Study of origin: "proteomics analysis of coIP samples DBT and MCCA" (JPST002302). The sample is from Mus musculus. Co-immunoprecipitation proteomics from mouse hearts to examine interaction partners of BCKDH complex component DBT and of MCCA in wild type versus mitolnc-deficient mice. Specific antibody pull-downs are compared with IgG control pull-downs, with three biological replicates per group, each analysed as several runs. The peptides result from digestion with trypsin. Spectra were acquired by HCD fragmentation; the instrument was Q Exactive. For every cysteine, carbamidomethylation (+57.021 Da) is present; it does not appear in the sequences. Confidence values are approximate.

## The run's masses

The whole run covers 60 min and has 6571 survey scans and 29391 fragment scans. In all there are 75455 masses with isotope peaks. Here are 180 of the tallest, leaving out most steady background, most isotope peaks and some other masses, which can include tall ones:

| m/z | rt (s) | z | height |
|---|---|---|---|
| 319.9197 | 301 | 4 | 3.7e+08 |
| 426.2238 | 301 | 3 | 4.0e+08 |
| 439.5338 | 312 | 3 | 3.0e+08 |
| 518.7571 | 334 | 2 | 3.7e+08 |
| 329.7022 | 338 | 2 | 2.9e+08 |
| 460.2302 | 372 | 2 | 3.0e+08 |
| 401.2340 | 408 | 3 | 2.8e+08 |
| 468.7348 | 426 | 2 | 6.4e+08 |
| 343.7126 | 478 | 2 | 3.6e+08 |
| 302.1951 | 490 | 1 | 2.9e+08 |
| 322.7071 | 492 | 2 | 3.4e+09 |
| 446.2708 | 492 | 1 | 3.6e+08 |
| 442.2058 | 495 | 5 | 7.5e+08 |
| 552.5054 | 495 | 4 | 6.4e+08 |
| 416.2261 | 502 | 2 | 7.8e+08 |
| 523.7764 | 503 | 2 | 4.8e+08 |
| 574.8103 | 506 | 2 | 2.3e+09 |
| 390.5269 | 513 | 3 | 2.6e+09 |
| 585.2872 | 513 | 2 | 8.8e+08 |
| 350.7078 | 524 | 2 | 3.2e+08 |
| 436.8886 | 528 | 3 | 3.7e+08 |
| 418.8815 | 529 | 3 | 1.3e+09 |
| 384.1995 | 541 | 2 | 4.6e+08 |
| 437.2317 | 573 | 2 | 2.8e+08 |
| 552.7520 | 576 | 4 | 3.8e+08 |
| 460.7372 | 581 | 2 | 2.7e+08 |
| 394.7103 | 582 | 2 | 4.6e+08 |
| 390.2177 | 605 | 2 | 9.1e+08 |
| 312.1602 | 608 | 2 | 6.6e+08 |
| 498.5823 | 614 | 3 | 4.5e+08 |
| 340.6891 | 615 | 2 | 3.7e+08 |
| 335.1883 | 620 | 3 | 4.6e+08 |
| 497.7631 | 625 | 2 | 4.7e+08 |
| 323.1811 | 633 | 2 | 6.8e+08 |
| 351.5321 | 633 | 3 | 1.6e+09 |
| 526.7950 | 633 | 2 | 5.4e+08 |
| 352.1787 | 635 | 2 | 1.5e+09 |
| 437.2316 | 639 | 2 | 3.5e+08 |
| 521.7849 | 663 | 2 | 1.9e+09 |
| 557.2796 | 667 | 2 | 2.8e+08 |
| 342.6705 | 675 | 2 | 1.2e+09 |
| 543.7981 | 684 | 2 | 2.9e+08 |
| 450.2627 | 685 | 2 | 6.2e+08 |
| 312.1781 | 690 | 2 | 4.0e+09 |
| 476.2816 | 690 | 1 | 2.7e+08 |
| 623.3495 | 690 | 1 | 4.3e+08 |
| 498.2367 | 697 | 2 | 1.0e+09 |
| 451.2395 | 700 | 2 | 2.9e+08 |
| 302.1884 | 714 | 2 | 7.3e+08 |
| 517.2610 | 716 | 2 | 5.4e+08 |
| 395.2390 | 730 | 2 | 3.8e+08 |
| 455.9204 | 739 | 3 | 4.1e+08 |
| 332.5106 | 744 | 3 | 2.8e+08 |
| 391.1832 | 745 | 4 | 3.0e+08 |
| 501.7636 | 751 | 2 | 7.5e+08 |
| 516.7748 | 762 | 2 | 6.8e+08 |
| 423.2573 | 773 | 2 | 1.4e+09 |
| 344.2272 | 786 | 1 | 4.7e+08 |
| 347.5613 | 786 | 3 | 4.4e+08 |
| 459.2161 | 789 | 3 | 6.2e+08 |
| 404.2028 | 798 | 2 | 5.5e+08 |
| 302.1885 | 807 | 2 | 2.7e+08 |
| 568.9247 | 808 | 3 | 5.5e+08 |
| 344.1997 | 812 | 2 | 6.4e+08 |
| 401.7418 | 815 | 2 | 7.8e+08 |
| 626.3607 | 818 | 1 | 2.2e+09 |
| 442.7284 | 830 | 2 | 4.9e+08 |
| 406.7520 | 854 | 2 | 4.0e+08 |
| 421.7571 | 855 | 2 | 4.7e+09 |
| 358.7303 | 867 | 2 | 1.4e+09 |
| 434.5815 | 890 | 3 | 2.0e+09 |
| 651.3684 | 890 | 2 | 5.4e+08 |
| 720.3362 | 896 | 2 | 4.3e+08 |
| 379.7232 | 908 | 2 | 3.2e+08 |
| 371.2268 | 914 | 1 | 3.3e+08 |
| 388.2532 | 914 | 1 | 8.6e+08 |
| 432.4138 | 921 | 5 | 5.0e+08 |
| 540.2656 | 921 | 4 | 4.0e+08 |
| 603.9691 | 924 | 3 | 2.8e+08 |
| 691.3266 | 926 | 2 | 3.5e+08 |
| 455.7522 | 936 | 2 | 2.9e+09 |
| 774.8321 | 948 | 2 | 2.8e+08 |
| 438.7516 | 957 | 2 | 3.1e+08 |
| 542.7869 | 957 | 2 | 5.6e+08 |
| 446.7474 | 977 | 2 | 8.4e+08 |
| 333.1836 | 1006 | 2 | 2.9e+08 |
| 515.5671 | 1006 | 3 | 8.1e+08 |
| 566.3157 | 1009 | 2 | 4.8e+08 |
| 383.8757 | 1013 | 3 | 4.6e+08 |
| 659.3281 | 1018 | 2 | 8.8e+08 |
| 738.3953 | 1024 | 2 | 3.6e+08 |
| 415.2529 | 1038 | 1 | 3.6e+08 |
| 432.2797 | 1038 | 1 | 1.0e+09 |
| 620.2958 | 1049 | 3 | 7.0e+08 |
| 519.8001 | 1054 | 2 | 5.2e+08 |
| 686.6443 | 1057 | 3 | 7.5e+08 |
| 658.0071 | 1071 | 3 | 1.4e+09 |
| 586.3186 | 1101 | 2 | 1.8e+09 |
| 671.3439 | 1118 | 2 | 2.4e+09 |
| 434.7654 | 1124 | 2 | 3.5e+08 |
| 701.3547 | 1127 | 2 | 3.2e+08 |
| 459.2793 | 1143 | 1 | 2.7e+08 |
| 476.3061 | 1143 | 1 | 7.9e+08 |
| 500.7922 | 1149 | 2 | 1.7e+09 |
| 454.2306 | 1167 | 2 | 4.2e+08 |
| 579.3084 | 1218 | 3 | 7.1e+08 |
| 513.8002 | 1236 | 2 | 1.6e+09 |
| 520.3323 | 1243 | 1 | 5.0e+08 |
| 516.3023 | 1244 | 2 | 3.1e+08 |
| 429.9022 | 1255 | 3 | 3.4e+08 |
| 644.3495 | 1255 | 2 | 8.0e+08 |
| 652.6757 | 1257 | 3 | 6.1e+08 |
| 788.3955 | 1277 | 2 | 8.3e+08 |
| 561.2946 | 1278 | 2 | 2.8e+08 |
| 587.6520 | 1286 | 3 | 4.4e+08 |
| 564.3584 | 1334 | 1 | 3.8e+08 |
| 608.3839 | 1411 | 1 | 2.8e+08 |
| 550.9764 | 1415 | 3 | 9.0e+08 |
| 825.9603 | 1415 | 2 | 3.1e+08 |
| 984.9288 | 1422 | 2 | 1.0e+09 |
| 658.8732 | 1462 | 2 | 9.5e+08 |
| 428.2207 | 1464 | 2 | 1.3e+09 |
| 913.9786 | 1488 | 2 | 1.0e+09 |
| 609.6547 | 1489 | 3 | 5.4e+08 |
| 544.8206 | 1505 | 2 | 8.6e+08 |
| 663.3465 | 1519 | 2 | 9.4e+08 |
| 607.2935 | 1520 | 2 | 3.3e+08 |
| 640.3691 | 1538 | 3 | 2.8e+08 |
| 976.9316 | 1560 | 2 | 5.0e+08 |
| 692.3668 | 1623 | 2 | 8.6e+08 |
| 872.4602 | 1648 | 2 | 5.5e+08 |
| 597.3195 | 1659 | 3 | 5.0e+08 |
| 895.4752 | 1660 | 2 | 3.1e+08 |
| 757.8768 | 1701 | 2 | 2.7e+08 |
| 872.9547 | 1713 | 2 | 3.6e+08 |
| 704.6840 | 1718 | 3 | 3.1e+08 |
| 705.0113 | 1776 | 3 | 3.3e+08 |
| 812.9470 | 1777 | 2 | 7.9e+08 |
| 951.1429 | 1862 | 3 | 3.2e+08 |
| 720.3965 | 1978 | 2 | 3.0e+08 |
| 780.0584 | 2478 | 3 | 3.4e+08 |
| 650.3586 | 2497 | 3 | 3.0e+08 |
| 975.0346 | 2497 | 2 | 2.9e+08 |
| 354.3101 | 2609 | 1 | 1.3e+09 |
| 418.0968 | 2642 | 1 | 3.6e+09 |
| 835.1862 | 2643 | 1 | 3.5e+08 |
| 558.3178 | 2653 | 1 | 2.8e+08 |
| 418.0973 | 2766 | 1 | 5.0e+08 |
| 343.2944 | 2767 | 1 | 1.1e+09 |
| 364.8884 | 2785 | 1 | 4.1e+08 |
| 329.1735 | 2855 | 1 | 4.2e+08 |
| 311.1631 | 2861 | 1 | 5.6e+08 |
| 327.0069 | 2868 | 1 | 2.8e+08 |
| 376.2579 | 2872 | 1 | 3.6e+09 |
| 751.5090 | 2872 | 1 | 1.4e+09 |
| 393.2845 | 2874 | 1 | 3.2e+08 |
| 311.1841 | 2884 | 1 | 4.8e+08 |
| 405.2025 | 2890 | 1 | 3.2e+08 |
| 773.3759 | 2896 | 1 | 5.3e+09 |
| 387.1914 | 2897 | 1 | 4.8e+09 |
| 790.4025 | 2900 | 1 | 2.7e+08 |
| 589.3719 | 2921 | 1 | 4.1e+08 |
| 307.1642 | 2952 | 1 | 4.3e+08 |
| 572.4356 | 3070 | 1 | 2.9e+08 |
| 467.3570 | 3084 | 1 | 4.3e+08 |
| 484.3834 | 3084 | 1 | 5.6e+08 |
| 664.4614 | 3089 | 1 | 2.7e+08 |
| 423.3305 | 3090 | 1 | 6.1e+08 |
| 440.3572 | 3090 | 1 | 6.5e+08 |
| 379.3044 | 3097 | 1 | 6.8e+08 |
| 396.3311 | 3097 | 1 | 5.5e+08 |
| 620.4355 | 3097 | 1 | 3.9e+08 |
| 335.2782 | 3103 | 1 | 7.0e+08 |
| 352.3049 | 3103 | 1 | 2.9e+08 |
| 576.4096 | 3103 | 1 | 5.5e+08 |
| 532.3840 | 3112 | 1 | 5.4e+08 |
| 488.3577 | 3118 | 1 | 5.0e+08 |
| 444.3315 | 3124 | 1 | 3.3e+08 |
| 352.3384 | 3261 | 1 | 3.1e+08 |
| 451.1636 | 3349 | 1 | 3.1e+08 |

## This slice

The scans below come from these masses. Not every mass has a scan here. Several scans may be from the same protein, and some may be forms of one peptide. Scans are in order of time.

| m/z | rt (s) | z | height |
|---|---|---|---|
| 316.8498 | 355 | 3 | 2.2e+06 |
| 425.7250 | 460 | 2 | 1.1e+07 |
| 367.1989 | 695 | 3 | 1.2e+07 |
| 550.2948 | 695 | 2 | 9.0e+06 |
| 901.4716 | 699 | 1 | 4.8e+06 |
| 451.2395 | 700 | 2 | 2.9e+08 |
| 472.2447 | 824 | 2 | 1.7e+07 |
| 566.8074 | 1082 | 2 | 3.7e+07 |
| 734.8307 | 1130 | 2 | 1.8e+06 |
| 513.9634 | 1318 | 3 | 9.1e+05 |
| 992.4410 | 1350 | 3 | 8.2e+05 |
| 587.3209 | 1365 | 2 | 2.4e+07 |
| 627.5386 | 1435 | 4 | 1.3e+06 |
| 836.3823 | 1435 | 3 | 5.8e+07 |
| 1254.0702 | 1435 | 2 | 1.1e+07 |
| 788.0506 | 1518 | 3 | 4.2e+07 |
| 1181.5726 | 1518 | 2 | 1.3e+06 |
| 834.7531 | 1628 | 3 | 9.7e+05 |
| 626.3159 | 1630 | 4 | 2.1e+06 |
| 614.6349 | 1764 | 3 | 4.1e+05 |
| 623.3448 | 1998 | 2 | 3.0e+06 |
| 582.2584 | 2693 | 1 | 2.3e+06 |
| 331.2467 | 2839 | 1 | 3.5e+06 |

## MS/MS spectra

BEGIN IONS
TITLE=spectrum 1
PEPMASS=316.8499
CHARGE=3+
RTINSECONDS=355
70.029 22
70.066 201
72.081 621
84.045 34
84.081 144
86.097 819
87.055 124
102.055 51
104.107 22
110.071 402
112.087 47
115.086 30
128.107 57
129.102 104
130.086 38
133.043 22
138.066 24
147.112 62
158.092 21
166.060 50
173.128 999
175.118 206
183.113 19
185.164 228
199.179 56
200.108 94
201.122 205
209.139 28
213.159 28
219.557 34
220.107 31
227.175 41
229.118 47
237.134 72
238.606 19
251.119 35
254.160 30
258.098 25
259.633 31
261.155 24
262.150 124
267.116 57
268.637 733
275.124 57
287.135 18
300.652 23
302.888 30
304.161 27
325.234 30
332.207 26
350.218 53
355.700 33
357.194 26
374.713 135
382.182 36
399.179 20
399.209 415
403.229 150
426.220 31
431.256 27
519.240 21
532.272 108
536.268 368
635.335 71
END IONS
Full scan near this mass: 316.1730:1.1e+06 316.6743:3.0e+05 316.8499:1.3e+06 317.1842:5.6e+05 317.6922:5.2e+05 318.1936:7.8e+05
Peptide matches:
* SLLVHHSR, 99%
Protein: Large ribosomal subunit protein uL3-like (Rpl3l, E9PWZ3)
Peak annotations:
175.12  y1+
262.15  y2+
399.21  y3+
200.11  y3++
536.27  y4+
268.64  y4++
635.34  y5+
374.71  y6++
431.26  y7++
201.12  b2+
158.09  y1-NH3+
382.18  y3-NH3+
519.24  y4-NH3+
259.63  y4-H2O++
183.11  b2-H2O+
173.13  a2+
185.16  int(LV-CO)
199.18  int(LL-CO)
209.14  int(VH-CO)
213.16  int(LV)
227.18  int(LL)
237.13  int(VH)
275.12  int(HH)
350.22  int(LVH)
72.08  imm(V)
86.10  imm(L/I)
110.07  imm(H)
112.09  imm(R-NH3)

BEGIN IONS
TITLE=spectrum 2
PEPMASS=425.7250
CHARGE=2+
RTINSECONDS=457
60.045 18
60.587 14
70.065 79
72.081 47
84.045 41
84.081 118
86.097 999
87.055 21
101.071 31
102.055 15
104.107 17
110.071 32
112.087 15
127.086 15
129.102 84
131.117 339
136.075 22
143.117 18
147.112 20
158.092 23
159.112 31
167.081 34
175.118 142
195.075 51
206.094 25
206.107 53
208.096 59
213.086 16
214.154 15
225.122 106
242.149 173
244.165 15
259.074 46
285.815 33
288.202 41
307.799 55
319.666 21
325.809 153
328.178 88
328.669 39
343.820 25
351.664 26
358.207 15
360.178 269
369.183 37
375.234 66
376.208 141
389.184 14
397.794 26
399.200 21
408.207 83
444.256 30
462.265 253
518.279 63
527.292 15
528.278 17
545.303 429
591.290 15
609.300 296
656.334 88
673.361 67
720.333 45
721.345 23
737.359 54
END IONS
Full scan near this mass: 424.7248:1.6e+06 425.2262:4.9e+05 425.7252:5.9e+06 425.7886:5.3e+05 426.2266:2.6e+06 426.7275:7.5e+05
Peptide matches:
* LQM(ox)SSLR, 99%
Protein: Igh protein (Igh, Q6PIP8)
Peak annotations:
175.12  y1+
288.20  y2+
375.23  y3+
462.27  y4+
609.30  y5+
737.36  y6+
369.18  y6++
242.15  b2+
389.18  b3+
158.09  y1-NH3+
358.21  y3-NH3+
444.26  y4-H2O+
545.30  y5-CH4SO+
591.29  y5-H2O+
673.36  y6-CH4SO+
720.33  y6-NH3+
360.18  y6-H2O++
225.12  b2-NH3+
214.15  a2+
60.05  imm(S)
84.05  imm(Q-NH3)
86.10  imm(L/I)
101.07  imm(Q)
112.09  imm(R-NH3)

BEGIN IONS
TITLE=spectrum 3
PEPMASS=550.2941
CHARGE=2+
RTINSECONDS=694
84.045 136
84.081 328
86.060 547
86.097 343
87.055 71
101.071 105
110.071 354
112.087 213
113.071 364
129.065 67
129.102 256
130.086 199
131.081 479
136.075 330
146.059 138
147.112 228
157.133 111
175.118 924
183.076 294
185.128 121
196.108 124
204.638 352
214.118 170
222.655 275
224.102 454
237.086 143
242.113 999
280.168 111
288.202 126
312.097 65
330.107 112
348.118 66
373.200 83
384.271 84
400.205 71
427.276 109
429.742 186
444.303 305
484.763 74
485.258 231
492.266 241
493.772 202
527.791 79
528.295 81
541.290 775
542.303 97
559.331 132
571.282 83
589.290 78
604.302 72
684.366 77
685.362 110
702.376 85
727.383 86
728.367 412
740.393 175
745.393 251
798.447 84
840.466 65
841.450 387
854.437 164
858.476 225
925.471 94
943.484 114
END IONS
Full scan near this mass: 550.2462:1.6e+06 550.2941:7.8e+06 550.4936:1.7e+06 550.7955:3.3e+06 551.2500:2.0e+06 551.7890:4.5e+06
Peptide matches:
* (ac)-AQLGEDIRR, 85%
Protein: TFG protein (Tfg, Q9Z1A1)
Peak annotations:
175.12  y1+
444.30  y3+
559.33  y4+
280.17  y4++
745.39  y6+
373.20  y6++
858.48  y7+
429.74  y7++
493.77  y8++
242.11  b2+
925.47  b8+
427.28  y3-NH3+
542.30  y4-NH3+
727.38  y6-H2O+
728.37  y6-NH3+
840.47  y7-H2O+
841.45  y7-NH3+
484.76  y8-H2O++
485.26  y8-NH3++
224.10  b2-H2O+
86.06  a1+
214.12  a2+
541.29  precursor-H2O++
84.05  imm(E-H2O)
86.10  imm(L/I)
101.07  imm(Q)
112.09  imm(R-NH3)

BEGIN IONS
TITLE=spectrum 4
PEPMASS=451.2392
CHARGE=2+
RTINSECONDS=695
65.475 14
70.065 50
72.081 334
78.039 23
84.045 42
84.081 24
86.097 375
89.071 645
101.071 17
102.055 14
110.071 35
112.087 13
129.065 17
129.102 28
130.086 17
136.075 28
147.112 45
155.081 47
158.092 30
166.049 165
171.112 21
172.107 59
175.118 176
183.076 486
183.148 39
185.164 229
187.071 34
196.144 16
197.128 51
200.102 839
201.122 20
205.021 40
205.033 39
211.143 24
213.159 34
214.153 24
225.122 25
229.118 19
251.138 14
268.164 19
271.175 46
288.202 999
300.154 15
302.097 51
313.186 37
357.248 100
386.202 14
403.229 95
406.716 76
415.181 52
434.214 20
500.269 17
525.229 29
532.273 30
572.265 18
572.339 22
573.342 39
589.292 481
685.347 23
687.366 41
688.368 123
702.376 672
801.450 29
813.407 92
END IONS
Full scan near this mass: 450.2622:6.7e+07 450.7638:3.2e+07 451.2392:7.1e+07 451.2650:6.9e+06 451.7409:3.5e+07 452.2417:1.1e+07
Peptide matches:
* AQLGEDIR, 99%
Protein: TFG protein (Tfg, Q9Z1A1)
Peak annotations:
175.12  y1+
288.20  y2+
403.23  y3+
532.27  y4+
589.29  y5+
702.38  y6+
200.10  b2+
313.19  b3+
158.09  y1-NH3+
271.18  y2-NH3+
386.20  y3-NH3+
572.27  y5-NH3+
685.35  y6-NH3+
813.41  y7-NH3+
406.72  y7-H2O++
183.08  b2-NH3+
172.11  a2+
171.11  int(LG)
187.07  int(GE)
201.12  int(DI-CO)
229.12  int(DI)
300.15  int(LGE)
302.10  int(GED)
415.18  int(LGED)
84.05  imm(E-H2O)
86.10  imm(L/I)
101.07  imm(Q)
102.06  imm(E)
112.09  imm(R-NH3)

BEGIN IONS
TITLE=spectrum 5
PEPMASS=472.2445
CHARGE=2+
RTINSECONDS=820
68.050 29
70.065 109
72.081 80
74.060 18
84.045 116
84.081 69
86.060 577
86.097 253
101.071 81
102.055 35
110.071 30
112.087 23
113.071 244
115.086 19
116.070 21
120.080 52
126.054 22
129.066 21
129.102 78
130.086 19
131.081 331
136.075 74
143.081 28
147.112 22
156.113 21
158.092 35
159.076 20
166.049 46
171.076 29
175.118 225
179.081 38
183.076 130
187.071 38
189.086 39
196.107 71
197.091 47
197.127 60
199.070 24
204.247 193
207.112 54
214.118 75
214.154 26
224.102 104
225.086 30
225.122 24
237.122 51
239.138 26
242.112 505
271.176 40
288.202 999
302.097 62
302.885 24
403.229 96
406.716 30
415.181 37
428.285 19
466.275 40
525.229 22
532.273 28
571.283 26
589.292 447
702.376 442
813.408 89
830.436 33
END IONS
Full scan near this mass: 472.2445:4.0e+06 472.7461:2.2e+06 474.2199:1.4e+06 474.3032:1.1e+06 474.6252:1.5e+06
Relative to scan 4, the neutral mass is about 42.01 Da heavier. Recurring here: scan 4's y1+, y2+, y3+, y4+, y5+ and y6+. Shifted by that mass: that scan's b2+ to 242.11.
Peptide matches:
* (ac)-AQLGEDIR, 85%
Protein: TFG protein (Tfg, Q9Z1A1)
Peak annotations:
175.12  y1+
288.20  y2+
403.23  y3+
532.27  y4+
589.29  y5+
702.38  y6+
830.44  y7+
242.11  b2+
158.09  y1-NH3+
271.18  y2-NH3+
571.28  y5-H2O+
813.41  y7-NH3+
406.72  y7-H2O++
224.10  b2-H2O+
225.09  b2-NH3+
86.06  a1+
214.12  a2+
159.08  int(GE-CO)
187.07  int(GE)
302.10  int(GED)
415.18  int(LGED)
84.05  imm(E-H2O)
86.10  imm(L/I)
101.07  imm(Q)
102.06  imm(E)
112.09  imm(R-NH3)

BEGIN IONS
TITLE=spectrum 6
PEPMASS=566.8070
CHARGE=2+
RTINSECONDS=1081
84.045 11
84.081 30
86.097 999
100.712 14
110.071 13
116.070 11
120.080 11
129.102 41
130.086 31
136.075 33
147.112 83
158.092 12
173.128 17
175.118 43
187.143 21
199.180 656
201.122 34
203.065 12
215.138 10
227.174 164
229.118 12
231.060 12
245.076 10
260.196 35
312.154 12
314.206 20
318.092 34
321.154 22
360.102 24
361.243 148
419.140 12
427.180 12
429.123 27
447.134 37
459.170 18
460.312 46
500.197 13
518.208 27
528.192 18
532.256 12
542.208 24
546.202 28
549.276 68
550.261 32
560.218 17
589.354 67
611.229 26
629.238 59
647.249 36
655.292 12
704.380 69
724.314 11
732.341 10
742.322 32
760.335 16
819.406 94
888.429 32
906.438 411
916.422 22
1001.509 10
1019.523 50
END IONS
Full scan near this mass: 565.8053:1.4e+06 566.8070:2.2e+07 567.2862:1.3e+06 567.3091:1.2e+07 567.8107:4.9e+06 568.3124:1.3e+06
Peptide matches:
* LLSN(deam)DEVTIK, 99%
Protein: TFG protein (Tfg, Q9Z1A1)
Peak annotations:
147.11  y1+
260.20  y2+
361.24  y3+
460.31  y4+
589.35  y5+
704.38  y6+
819.41  y7+
906.44  y8+
1019.52  y9+
227.17  b2+
314.21  b3+
129.10  y1-H2O+
130.09  y1-NH3+
888.43  y8-H2O+
1001.51  y9-H2O+
655.29  b6-H2O+
199.18  a2+
173.13  int(LS-CO)
187.14  int(TI-CO)
201.12  int(LS)
203.07  int(SN(deam))
215.14  int(TI)
229.12  int(EV)
231.06  int(N(deam)D)
245.08  int(DE)
318.09  int(SN(deam)D)
360.10  int(N(deam)DE)
447.13  int(SN(deam)DE)
459.17  int(N(deam)DEV)
84.05  imm(E-H2O)
84.08  imm(K-NH3)
86.10  imm(L/I)

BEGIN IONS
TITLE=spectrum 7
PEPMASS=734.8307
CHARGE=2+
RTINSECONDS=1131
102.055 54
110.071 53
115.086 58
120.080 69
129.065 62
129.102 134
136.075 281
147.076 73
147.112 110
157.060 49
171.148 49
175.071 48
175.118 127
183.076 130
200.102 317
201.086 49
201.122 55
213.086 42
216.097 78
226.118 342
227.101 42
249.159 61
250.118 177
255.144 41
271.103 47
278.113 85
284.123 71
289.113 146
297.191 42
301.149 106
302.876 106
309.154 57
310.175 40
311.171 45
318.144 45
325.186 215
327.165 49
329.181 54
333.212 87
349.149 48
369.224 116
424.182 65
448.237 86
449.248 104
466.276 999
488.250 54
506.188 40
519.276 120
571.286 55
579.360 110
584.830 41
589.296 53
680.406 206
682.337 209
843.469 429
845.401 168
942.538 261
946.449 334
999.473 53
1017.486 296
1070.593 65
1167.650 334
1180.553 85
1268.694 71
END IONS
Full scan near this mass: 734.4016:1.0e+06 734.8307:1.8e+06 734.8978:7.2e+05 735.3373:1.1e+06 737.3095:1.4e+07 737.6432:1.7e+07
Peptide matches:
* SSNYATYYADSVK, 99%
Protein: a variant or close relative of Igh protein (Igh, Q66K04)
Peak annotations:
147.11  y1+
333.21  y3+
448.24  y4+
519.28  y5+
682.34  y6+
845.40  y7+
946.45  y8+
1017.49  y9+
1180.55  y10+
175.07  b2+
289.11  b3+
129.10  y1-H2O+
999.47  y9-H2O+
157.06  b2-H2O+
271.10  b3-H2O+
506.19  b5-NH3+
147.08  a2+
349.15  int(NYA)
136.08  imm(Y)
Likely co-fragmented peptide: AQTPQVYTIPPPR [z=2] - y1+ 175.12, b2+ 200.10, b3+ 301.15, y3+ 369.22, y4+ 466.28, y5+ 579.36, y6+ 680.41, y7+ 843.47, y8+ 942.54, y9+ 1070.59, y10+ 1167.65, y11+ 1268.69

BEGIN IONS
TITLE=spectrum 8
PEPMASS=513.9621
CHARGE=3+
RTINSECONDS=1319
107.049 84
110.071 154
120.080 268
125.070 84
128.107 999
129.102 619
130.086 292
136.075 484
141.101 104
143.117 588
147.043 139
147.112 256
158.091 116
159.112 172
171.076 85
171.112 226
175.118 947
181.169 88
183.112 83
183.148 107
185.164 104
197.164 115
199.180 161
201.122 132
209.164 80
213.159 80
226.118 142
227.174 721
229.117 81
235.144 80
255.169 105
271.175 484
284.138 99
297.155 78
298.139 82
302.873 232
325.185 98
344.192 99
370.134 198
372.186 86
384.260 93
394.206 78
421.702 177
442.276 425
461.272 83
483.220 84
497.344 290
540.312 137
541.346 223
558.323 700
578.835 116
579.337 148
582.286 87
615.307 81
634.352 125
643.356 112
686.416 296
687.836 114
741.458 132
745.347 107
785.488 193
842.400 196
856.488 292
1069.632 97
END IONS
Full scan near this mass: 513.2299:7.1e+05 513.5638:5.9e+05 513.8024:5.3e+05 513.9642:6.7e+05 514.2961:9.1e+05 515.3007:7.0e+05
Peptide matches:
* (fo)-LLESGGGLVKPGGSLK, 85%
Protein: EP3-1 heavy chain variable region (EP3-1VH, B5UB66)
Peak annotations:
147.11  y1+
461.27  y5+
558.32  y6+
686.42  y7+
785.49  y8+
1069.63  y12+
578.84  y13++
643.36  y14++
255.17  b2+
129.10  y1-H2O+
130.09  y1-NH3+
634.35  y14-H2O++
227.17  a2+
579.34  y13++ isotope

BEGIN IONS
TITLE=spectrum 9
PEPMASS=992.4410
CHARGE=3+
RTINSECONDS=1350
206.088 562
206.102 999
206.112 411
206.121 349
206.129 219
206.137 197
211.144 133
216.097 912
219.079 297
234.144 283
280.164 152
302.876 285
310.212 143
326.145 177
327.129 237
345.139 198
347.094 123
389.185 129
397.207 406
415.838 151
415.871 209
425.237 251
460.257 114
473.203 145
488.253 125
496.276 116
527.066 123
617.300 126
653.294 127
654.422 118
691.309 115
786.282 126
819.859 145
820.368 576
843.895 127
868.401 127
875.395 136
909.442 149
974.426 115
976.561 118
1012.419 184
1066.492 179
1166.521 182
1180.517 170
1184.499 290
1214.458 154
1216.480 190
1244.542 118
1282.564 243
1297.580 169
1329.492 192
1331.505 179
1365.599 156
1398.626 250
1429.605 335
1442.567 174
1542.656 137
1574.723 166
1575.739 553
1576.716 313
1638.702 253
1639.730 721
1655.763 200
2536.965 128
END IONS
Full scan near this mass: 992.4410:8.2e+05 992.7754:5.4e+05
Peptide matches:
* AM(ox)LGVQ(deam)EEDGSWSAVTLSNDHNAQNER, 55%
* AM(ox)LGVQEEDGSWSAVTLSNDHNAQNER selected as M+1, 10%
Protein: [Pyruvate dehydrogenase [acetyl-transferring]]-phosphatase 1, mitochondrial (Pdp1, Q3UV70), if the peptide is right
Peak annotations under the best match:
868.40  y7+
1184.50  y10+
1297.58  y11+
1398.63  y12+
1655.76  y15+
1244.54  y22++
219.08  b2+
389.19  b4+
488.25  b5+
617.30  b6+
875.40  b8+
691.31  y12-NH3++
460.26  a5+

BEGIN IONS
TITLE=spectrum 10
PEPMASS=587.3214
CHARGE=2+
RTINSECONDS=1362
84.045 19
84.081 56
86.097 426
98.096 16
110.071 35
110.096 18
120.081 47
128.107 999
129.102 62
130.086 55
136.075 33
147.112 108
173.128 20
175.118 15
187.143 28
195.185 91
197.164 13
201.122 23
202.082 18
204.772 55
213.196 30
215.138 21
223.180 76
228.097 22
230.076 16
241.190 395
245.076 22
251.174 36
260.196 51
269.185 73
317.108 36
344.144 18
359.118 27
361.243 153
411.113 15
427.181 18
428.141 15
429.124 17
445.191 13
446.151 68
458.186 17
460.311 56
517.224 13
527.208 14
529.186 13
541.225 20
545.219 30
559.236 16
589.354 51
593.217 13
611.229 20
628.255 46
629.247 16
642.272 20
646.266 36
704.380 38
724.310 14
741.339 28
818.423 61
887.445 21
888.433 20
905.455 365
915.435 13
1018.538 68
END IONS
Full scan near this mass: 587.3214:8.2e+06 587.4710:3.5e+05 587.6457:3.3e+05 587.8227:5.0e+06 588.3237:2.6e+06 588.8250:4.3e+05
Compared with scan 6, the neutral mass is about 41.03 Da heavier. Shared peaks include scan 6's y1+, y2+, y3+, y4+, y5+ and y6+.
Peptide matches:
* (ac)-LLSNDEVTIK, 85%
Protein: TFG protein (Tfg, Q9Z1A1)
Peak annotations:
147.11  y1+
260.20  y2+
361.24  y3+
460.31  y4+
589.35  y5+
704.38  y6+
818.42  y7+
905.46  y8+
1018.54  y9+
269.19  b2+
129.10  y1-H2O+
130.09  y1-NH3+
887.45  y8-H2O+
888.43  y8-NH3+
251.17  b2-H2O+
128.11  a1+
241.19  a2+
173.13  int(LS-CO)
187.14  int(TI-CO)
201.12  int(LS)
202.08  int(SN)
215.14  int(TI)
230.08  int(ND)
245.08  int(DE)
317.11  int(SND)
344.14  int(DEV)
359.12  int(NDE)
445.19  int(DEVT)
446.15  int(SNDE)
458.19  int(NDEV)
84.05  imm(E-H2O)
84.08  imm(K-NH3)
86.10  imm(L/I)

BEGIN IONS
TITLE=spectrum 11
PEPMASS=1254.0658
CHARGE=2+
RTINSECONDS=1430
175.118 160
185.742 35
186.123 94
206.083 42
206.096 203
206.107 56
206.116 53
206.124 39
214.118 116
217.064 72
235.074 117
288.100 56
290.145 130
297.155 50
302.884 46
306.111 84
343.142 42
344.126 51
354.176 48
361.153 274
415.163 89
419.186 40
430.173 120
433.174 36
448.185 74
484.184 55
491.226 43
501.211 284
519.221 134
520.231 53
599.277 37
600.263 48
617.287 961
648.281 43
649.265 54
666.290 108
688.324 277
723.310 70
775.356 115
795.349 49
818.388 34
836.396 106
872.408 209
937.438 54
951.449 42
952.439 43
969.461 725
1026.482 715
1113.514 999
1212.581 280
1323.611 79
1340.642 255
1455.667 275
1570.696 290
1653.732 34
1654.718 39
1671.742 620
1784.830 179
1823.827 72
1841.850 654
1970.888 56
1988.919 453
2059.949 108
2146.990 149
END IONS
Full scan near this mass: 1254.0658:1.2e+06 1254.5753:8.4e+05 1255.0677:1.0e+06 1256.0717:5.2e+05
Peptide matches:
* NVM(ox)SAFGLTDDQVSGPPSAPTEDR, 99%
Protein: TFG protein (Tfg, Q9Z1A1)
Peak annotations:
175.12  y1+
290.15  y2+
419.19  y3+
520.23  y4+
617.29  y5+
688.32  y6+
775.36  y7+
872.41  y8+
969.46  y9+
1026.48  y10+
1113.51  y11+
1212.58  y12+
1340.64  y13+
1455.67  y14+
1570.70  y15+
1671.74  y16+
1784.83  y17+
1841.85  y18+
1988.92  y19+
2059.95  y20+
2146.99  y21+
214.12  b2+
361.15  b3+
448.19  b4+
519.22  b5+
666.29  b6+
723.31  b7+
836.40  b8+
937.44  b9+
599.28  y5-H2O+
600.26  y5-NH3+
951.45  y9-H2O+
952.44  y9-NH3+
1323.61  y13-NH3+
1653.73  y16-H2O+
1654.72  y16-NH3+
1823.83  y18-H2O+
297.16  b3-CH4SO+
343.14  b3-H2O+
344.13  b3-NH3+
430.17  b4-H2O+
501.21  b5-H2O+
648.28  b6-H2O+
649.27  b6-NH3+
818.39  b8-H2O+
1970.89  b20-NH3+
186.12  a2+
491.23  a5+
217.06  int(M(ox)S-H2O)
235.07  int(M(ox)S)
288.10  int(M(ox)SA-H2O)
306.11  int(M(ox)SA)

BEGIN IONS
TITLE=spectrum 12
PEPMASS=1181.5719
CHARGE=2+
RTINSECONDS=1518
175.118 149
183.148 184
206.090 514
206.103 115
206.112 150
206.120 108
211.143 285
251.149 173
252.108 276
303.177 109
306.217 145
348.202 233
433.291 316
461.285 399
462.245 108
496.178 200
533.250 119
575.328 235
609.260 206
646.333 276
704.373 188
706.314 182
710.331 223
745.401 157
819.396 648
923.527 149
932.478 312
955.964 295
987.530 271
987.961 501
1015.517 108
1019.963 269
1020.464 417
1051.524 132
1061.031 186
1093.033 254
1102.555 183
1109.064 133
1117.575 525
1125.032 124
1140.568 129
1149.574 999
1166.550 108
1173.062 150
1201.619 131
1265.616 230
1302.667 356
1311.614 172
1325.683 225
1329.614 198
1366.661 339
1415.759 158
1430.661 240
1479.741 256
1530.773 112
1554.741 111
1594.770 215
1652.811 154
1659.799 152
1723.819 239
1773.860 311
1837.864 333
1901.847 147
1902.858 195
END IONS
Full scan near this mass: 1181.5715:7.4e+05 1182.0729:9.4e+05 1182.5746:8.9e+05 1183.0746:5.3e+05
Peptide matches:
* IPIHNEDITYDELVLM(ox)M(ox)QR, 99%
Protein: TFG protein (Tfg, Q9Z1A1)
Peak annotations:
175.12  y1+
303.18  y2+
710.33  y5+
1051.52  y8+
1166.55  y9+
1329.61  y10+
1430.66  y11+
1901.85  y15+
1019.96  y16++
1125.03  y18++
211.14  b2+
461.29  b4+
575.33  b5+
704.37  b6+
819.40  b7+
932.48  b8+
1311.61  b11+
1652.81  b14+
533.25  y4-CH4SO+
646.33  y5-CH4SO+
745.40  y6-CH4SO+
987.53  y8-CH4SO+
1102.56  y9-CH4SO+
1265.62  y10-CH4SO+
1366.66  y11-CH4SO+
1479.74  y12-CH4SO+
1594.77  y13-CH4SO+
1723.82  y14-CH4SO+
1837.86  y15-CH4SO+
987.96  y16-CH4SO++
1093.03  y18-CH4SO++
306.22  b3-H2O+
1015.52  b9-H2O+
183.15  a2+
433.29  a4+
1149.57  precursor-CH4SO++
1173.06  precursor-NH3++
348.20  int(PIH)
462.25  int(PIHN)
496.18  int(HNED)
706.31  int(PIHNED)
1020.46  y16++ isotope
1902.86  y15+ isotope

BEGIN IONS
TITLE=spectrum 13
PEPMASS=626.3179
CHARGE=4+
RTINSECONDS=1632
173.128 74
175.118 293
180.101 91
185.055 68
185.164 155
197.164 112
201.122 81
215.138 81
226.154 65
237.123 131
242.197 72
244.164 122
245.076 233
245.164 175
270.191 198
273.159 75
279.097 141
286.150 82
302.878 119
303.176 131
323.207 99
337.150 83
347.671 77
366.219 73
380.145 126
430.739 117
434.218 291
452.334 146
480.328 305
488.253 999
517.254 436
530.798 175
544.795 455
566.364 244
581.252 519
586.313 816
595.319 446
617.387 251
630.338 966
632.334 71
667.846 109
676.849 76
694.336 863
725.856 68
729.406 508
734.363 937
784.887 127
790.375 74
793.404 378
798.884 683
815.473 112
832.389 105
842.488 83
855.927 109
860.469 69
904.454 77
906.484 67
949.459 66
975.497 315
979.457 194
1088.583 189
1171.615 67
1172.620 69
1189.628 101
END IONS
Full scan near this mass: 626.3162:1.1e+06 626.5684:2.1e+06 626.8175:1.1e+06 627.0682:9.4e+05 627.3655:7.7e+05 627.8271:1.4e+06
Peptide matches:
* RIPIHNEDITYDELVLM(ox)MQR, 95%
Protein: TFG protein (Tfg, Q9Z1A1)
Peak annotations:
175.12  y1+
303.18  y2+
434.22  y3+
581.25  y4+
694.34  y5+
347.67  y5++
793.40  y6+
906.48  y7+
270.19  b2+
480.33  b4+
617.39  b5+
366.22  b6++
860.47  b7+
430.74  b7++
975.50  b8+
488.25  b8++
1088.58  b9+
544.80  b9++
1189.63  b10+
595.32  b10++
676.85  b11++
734.36  b12++
798.88  b13++
286.15  y2-NH3+
517.25  y4-CH4SO+
630.34  y5-CH4SO+
729.41  y6-CH4SO+
842.49  y7-CH4SO+
1171.62  b10-H2O+
586.31  b10-H2O++
667.85  b11-H2O++
725.86  b12-NH3++
790.38  b13-NH3++
242.20  a2+
452.33  a4+
215.14  int(IT)
245.08  int(ED)
279.10  int(YD)
380.15  int(TYD)
1172.62  b10-H2O+ isotope

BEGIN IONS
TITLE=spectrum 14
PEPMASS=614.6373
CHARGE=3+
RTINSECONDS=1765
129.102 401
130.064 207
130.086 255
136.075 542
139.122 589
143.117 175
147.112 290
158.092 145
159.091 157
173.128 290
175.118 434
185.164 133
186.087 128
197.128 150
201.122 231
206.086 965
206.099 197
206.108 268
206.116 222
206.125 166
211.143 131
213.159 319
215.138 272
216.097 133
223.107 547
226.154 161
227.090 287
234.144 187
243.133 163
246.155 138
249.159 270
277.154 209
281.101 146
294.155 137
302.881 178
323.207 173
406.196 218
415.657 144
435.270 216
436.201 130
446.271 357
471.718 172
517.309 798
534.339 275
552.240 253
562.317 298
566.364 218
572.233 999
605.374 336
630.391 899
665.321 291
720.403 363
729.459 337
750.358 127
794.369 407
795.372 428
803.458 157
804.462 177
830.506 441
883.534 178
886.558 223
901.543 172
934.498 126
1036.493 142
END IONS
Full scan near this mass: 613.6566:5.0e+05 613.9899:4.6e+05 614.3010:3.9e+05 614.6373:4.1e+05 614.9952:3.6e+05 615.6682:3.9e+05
Peptide matches:
* YLEICAADGQDAVFLR selected as M+1, 99%
Protein: Alpha-1-syntrophin (Snta1, Q61234)
Peak annotations:
175.12  y1+
435.27  y3+
534.34  y4+
605.37  y5+
720.40  y6+
277.15  b2+
406.20  b3+
158.09  y1-NH3+
517.31  y4-NH3+
249.16  a2+
136.08  imm(Y)

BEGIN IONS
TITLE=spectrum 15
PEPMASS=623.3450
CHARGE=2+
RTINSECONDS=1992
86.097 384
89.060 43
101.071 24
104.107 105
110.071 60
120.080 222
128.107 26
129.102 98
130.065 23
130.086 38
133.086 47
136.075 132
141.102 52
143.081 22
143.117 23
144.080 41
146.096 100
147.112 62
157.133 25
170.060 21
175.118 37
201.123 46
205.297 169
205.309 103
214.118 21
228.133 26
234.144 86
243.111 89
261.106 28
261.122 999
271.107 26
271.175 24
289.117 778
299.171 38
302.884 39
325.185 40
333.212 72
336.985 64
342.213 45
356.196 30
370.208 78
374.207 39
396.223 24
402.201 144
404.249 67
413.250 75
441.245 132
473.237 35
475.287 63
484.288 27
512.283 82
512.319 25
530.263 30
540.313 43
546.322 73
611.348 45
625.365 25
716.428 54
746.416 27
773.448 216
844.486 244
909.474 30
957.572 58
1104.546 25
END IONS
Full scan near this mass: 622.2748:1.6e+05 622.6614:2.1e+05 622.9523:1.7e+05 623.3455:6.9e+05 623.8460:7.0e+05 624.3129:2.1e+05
Peptide matches:
* (+26)-DFLAGGIAAAVSK, 85%
Protein: ADP/ATP translocase 1 (Slc25a4, P48962)
Peak annotations:
147.11  y1+
234.14  y2+
333.21  y3+
404.25  y4+
475.29  y5+
546.32  y6+
716.43  y8+
773.45  y9+
844.49  y10+
957.57  y11+
289.12  b2+
402.20  b3+
473.24  b4+
530.26  b5+
129.10  y1-H2O+
130.09  y1-NH3+
271.11  b2-H2O+
261.12  a2+
374.21  a3+
143.08  int(AA)
214.12  int(AAA)
228.13  int(GGI)
299.17  int(LAGG)
86.10  imm(L/I)
120.08  imm(F)

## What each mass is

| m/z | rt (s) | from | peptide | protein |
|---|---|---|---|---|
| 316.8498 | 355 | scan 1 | SLLVHHSR | Rpl3l |
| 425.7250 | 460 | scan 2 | LQM(ox)SSLR | Igh |
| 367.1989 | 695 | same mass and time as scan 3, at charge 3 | (ac)-AQLGEDIRR | Tfg |
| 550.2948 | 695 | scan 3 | (ac)-AQLGEDIRR | Tfg |
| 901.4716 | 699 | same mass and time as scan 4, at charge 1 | AQLGEDIR | Tfg |
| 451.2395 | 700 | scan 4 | AQLGEDIR | Tfg |
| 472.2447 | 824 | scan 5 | (ac)-AQLGEDIR | Tfg |
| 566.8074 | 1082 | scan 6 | LLSN(deam)DEVTIK | Tfg |
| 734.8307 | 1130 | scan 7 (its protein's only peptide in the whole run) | SSNYATYYADSVK | a variant or close relative of Igh (rests on one peptide) |
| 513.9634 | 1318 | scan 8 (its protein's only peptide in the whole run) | (fo)-LLESGGGLVKPGGSLK | EP3-1VH (rests on one peptide) |
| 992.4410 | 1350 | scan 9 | AM(ox)LGVQ(deam)EEDGSWSAVTLSNDHNAQNER (uncertain) | Pdp1, if the peptide is right |
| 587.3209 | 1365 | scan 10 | (ac)-LLSNDEVTIK | Tfg |
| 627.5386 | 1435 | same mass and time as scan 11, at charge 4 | NVM(ox)SAFGLTDDQVSGPPSAPTEDR | Tfg |
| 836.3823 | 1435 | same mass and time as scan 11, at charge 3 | NVM(ox)SAFGLTDDQVSGPPSAPTEDR | Tfg |
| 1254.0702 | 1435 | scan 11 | NVM(ox)SAFGLTDDQVSGPPSAPTEDR | Tfg |
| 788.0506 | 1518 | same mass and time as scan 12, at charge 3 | IPIHNEDITYDELVLM(ox)M(ox)QR | Tfg |
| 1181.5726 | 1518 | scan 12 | IPIHNEDITYDELVLM(ox)M(ox)QR | Tfg |
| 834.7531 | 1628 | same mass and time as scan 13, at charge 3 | RIPIHNEDITYDELVLM(ox)MQR | Tfg |
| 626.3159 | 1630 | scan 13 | RIPIHNEDITYDELVLM(ox)MQR | Tfg |
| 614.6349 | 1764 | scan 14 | YLEICAADGQDAVFLR selected as M+1 | Snta1 |
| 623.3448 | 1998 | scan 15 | (+26)-DFLAGGIAAAVSK | Slc25a4 |
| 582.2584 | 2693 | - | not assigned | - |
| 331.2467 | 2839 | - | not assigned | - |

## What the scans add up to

- Scans 3, 4, 5, 6, 10, 11, 12 and 13: 6 peptides of TFG protein (Tfg, Q9Z1A1). These scans cover residues 15-42, 48-57 and 181-204 of its 397 residues.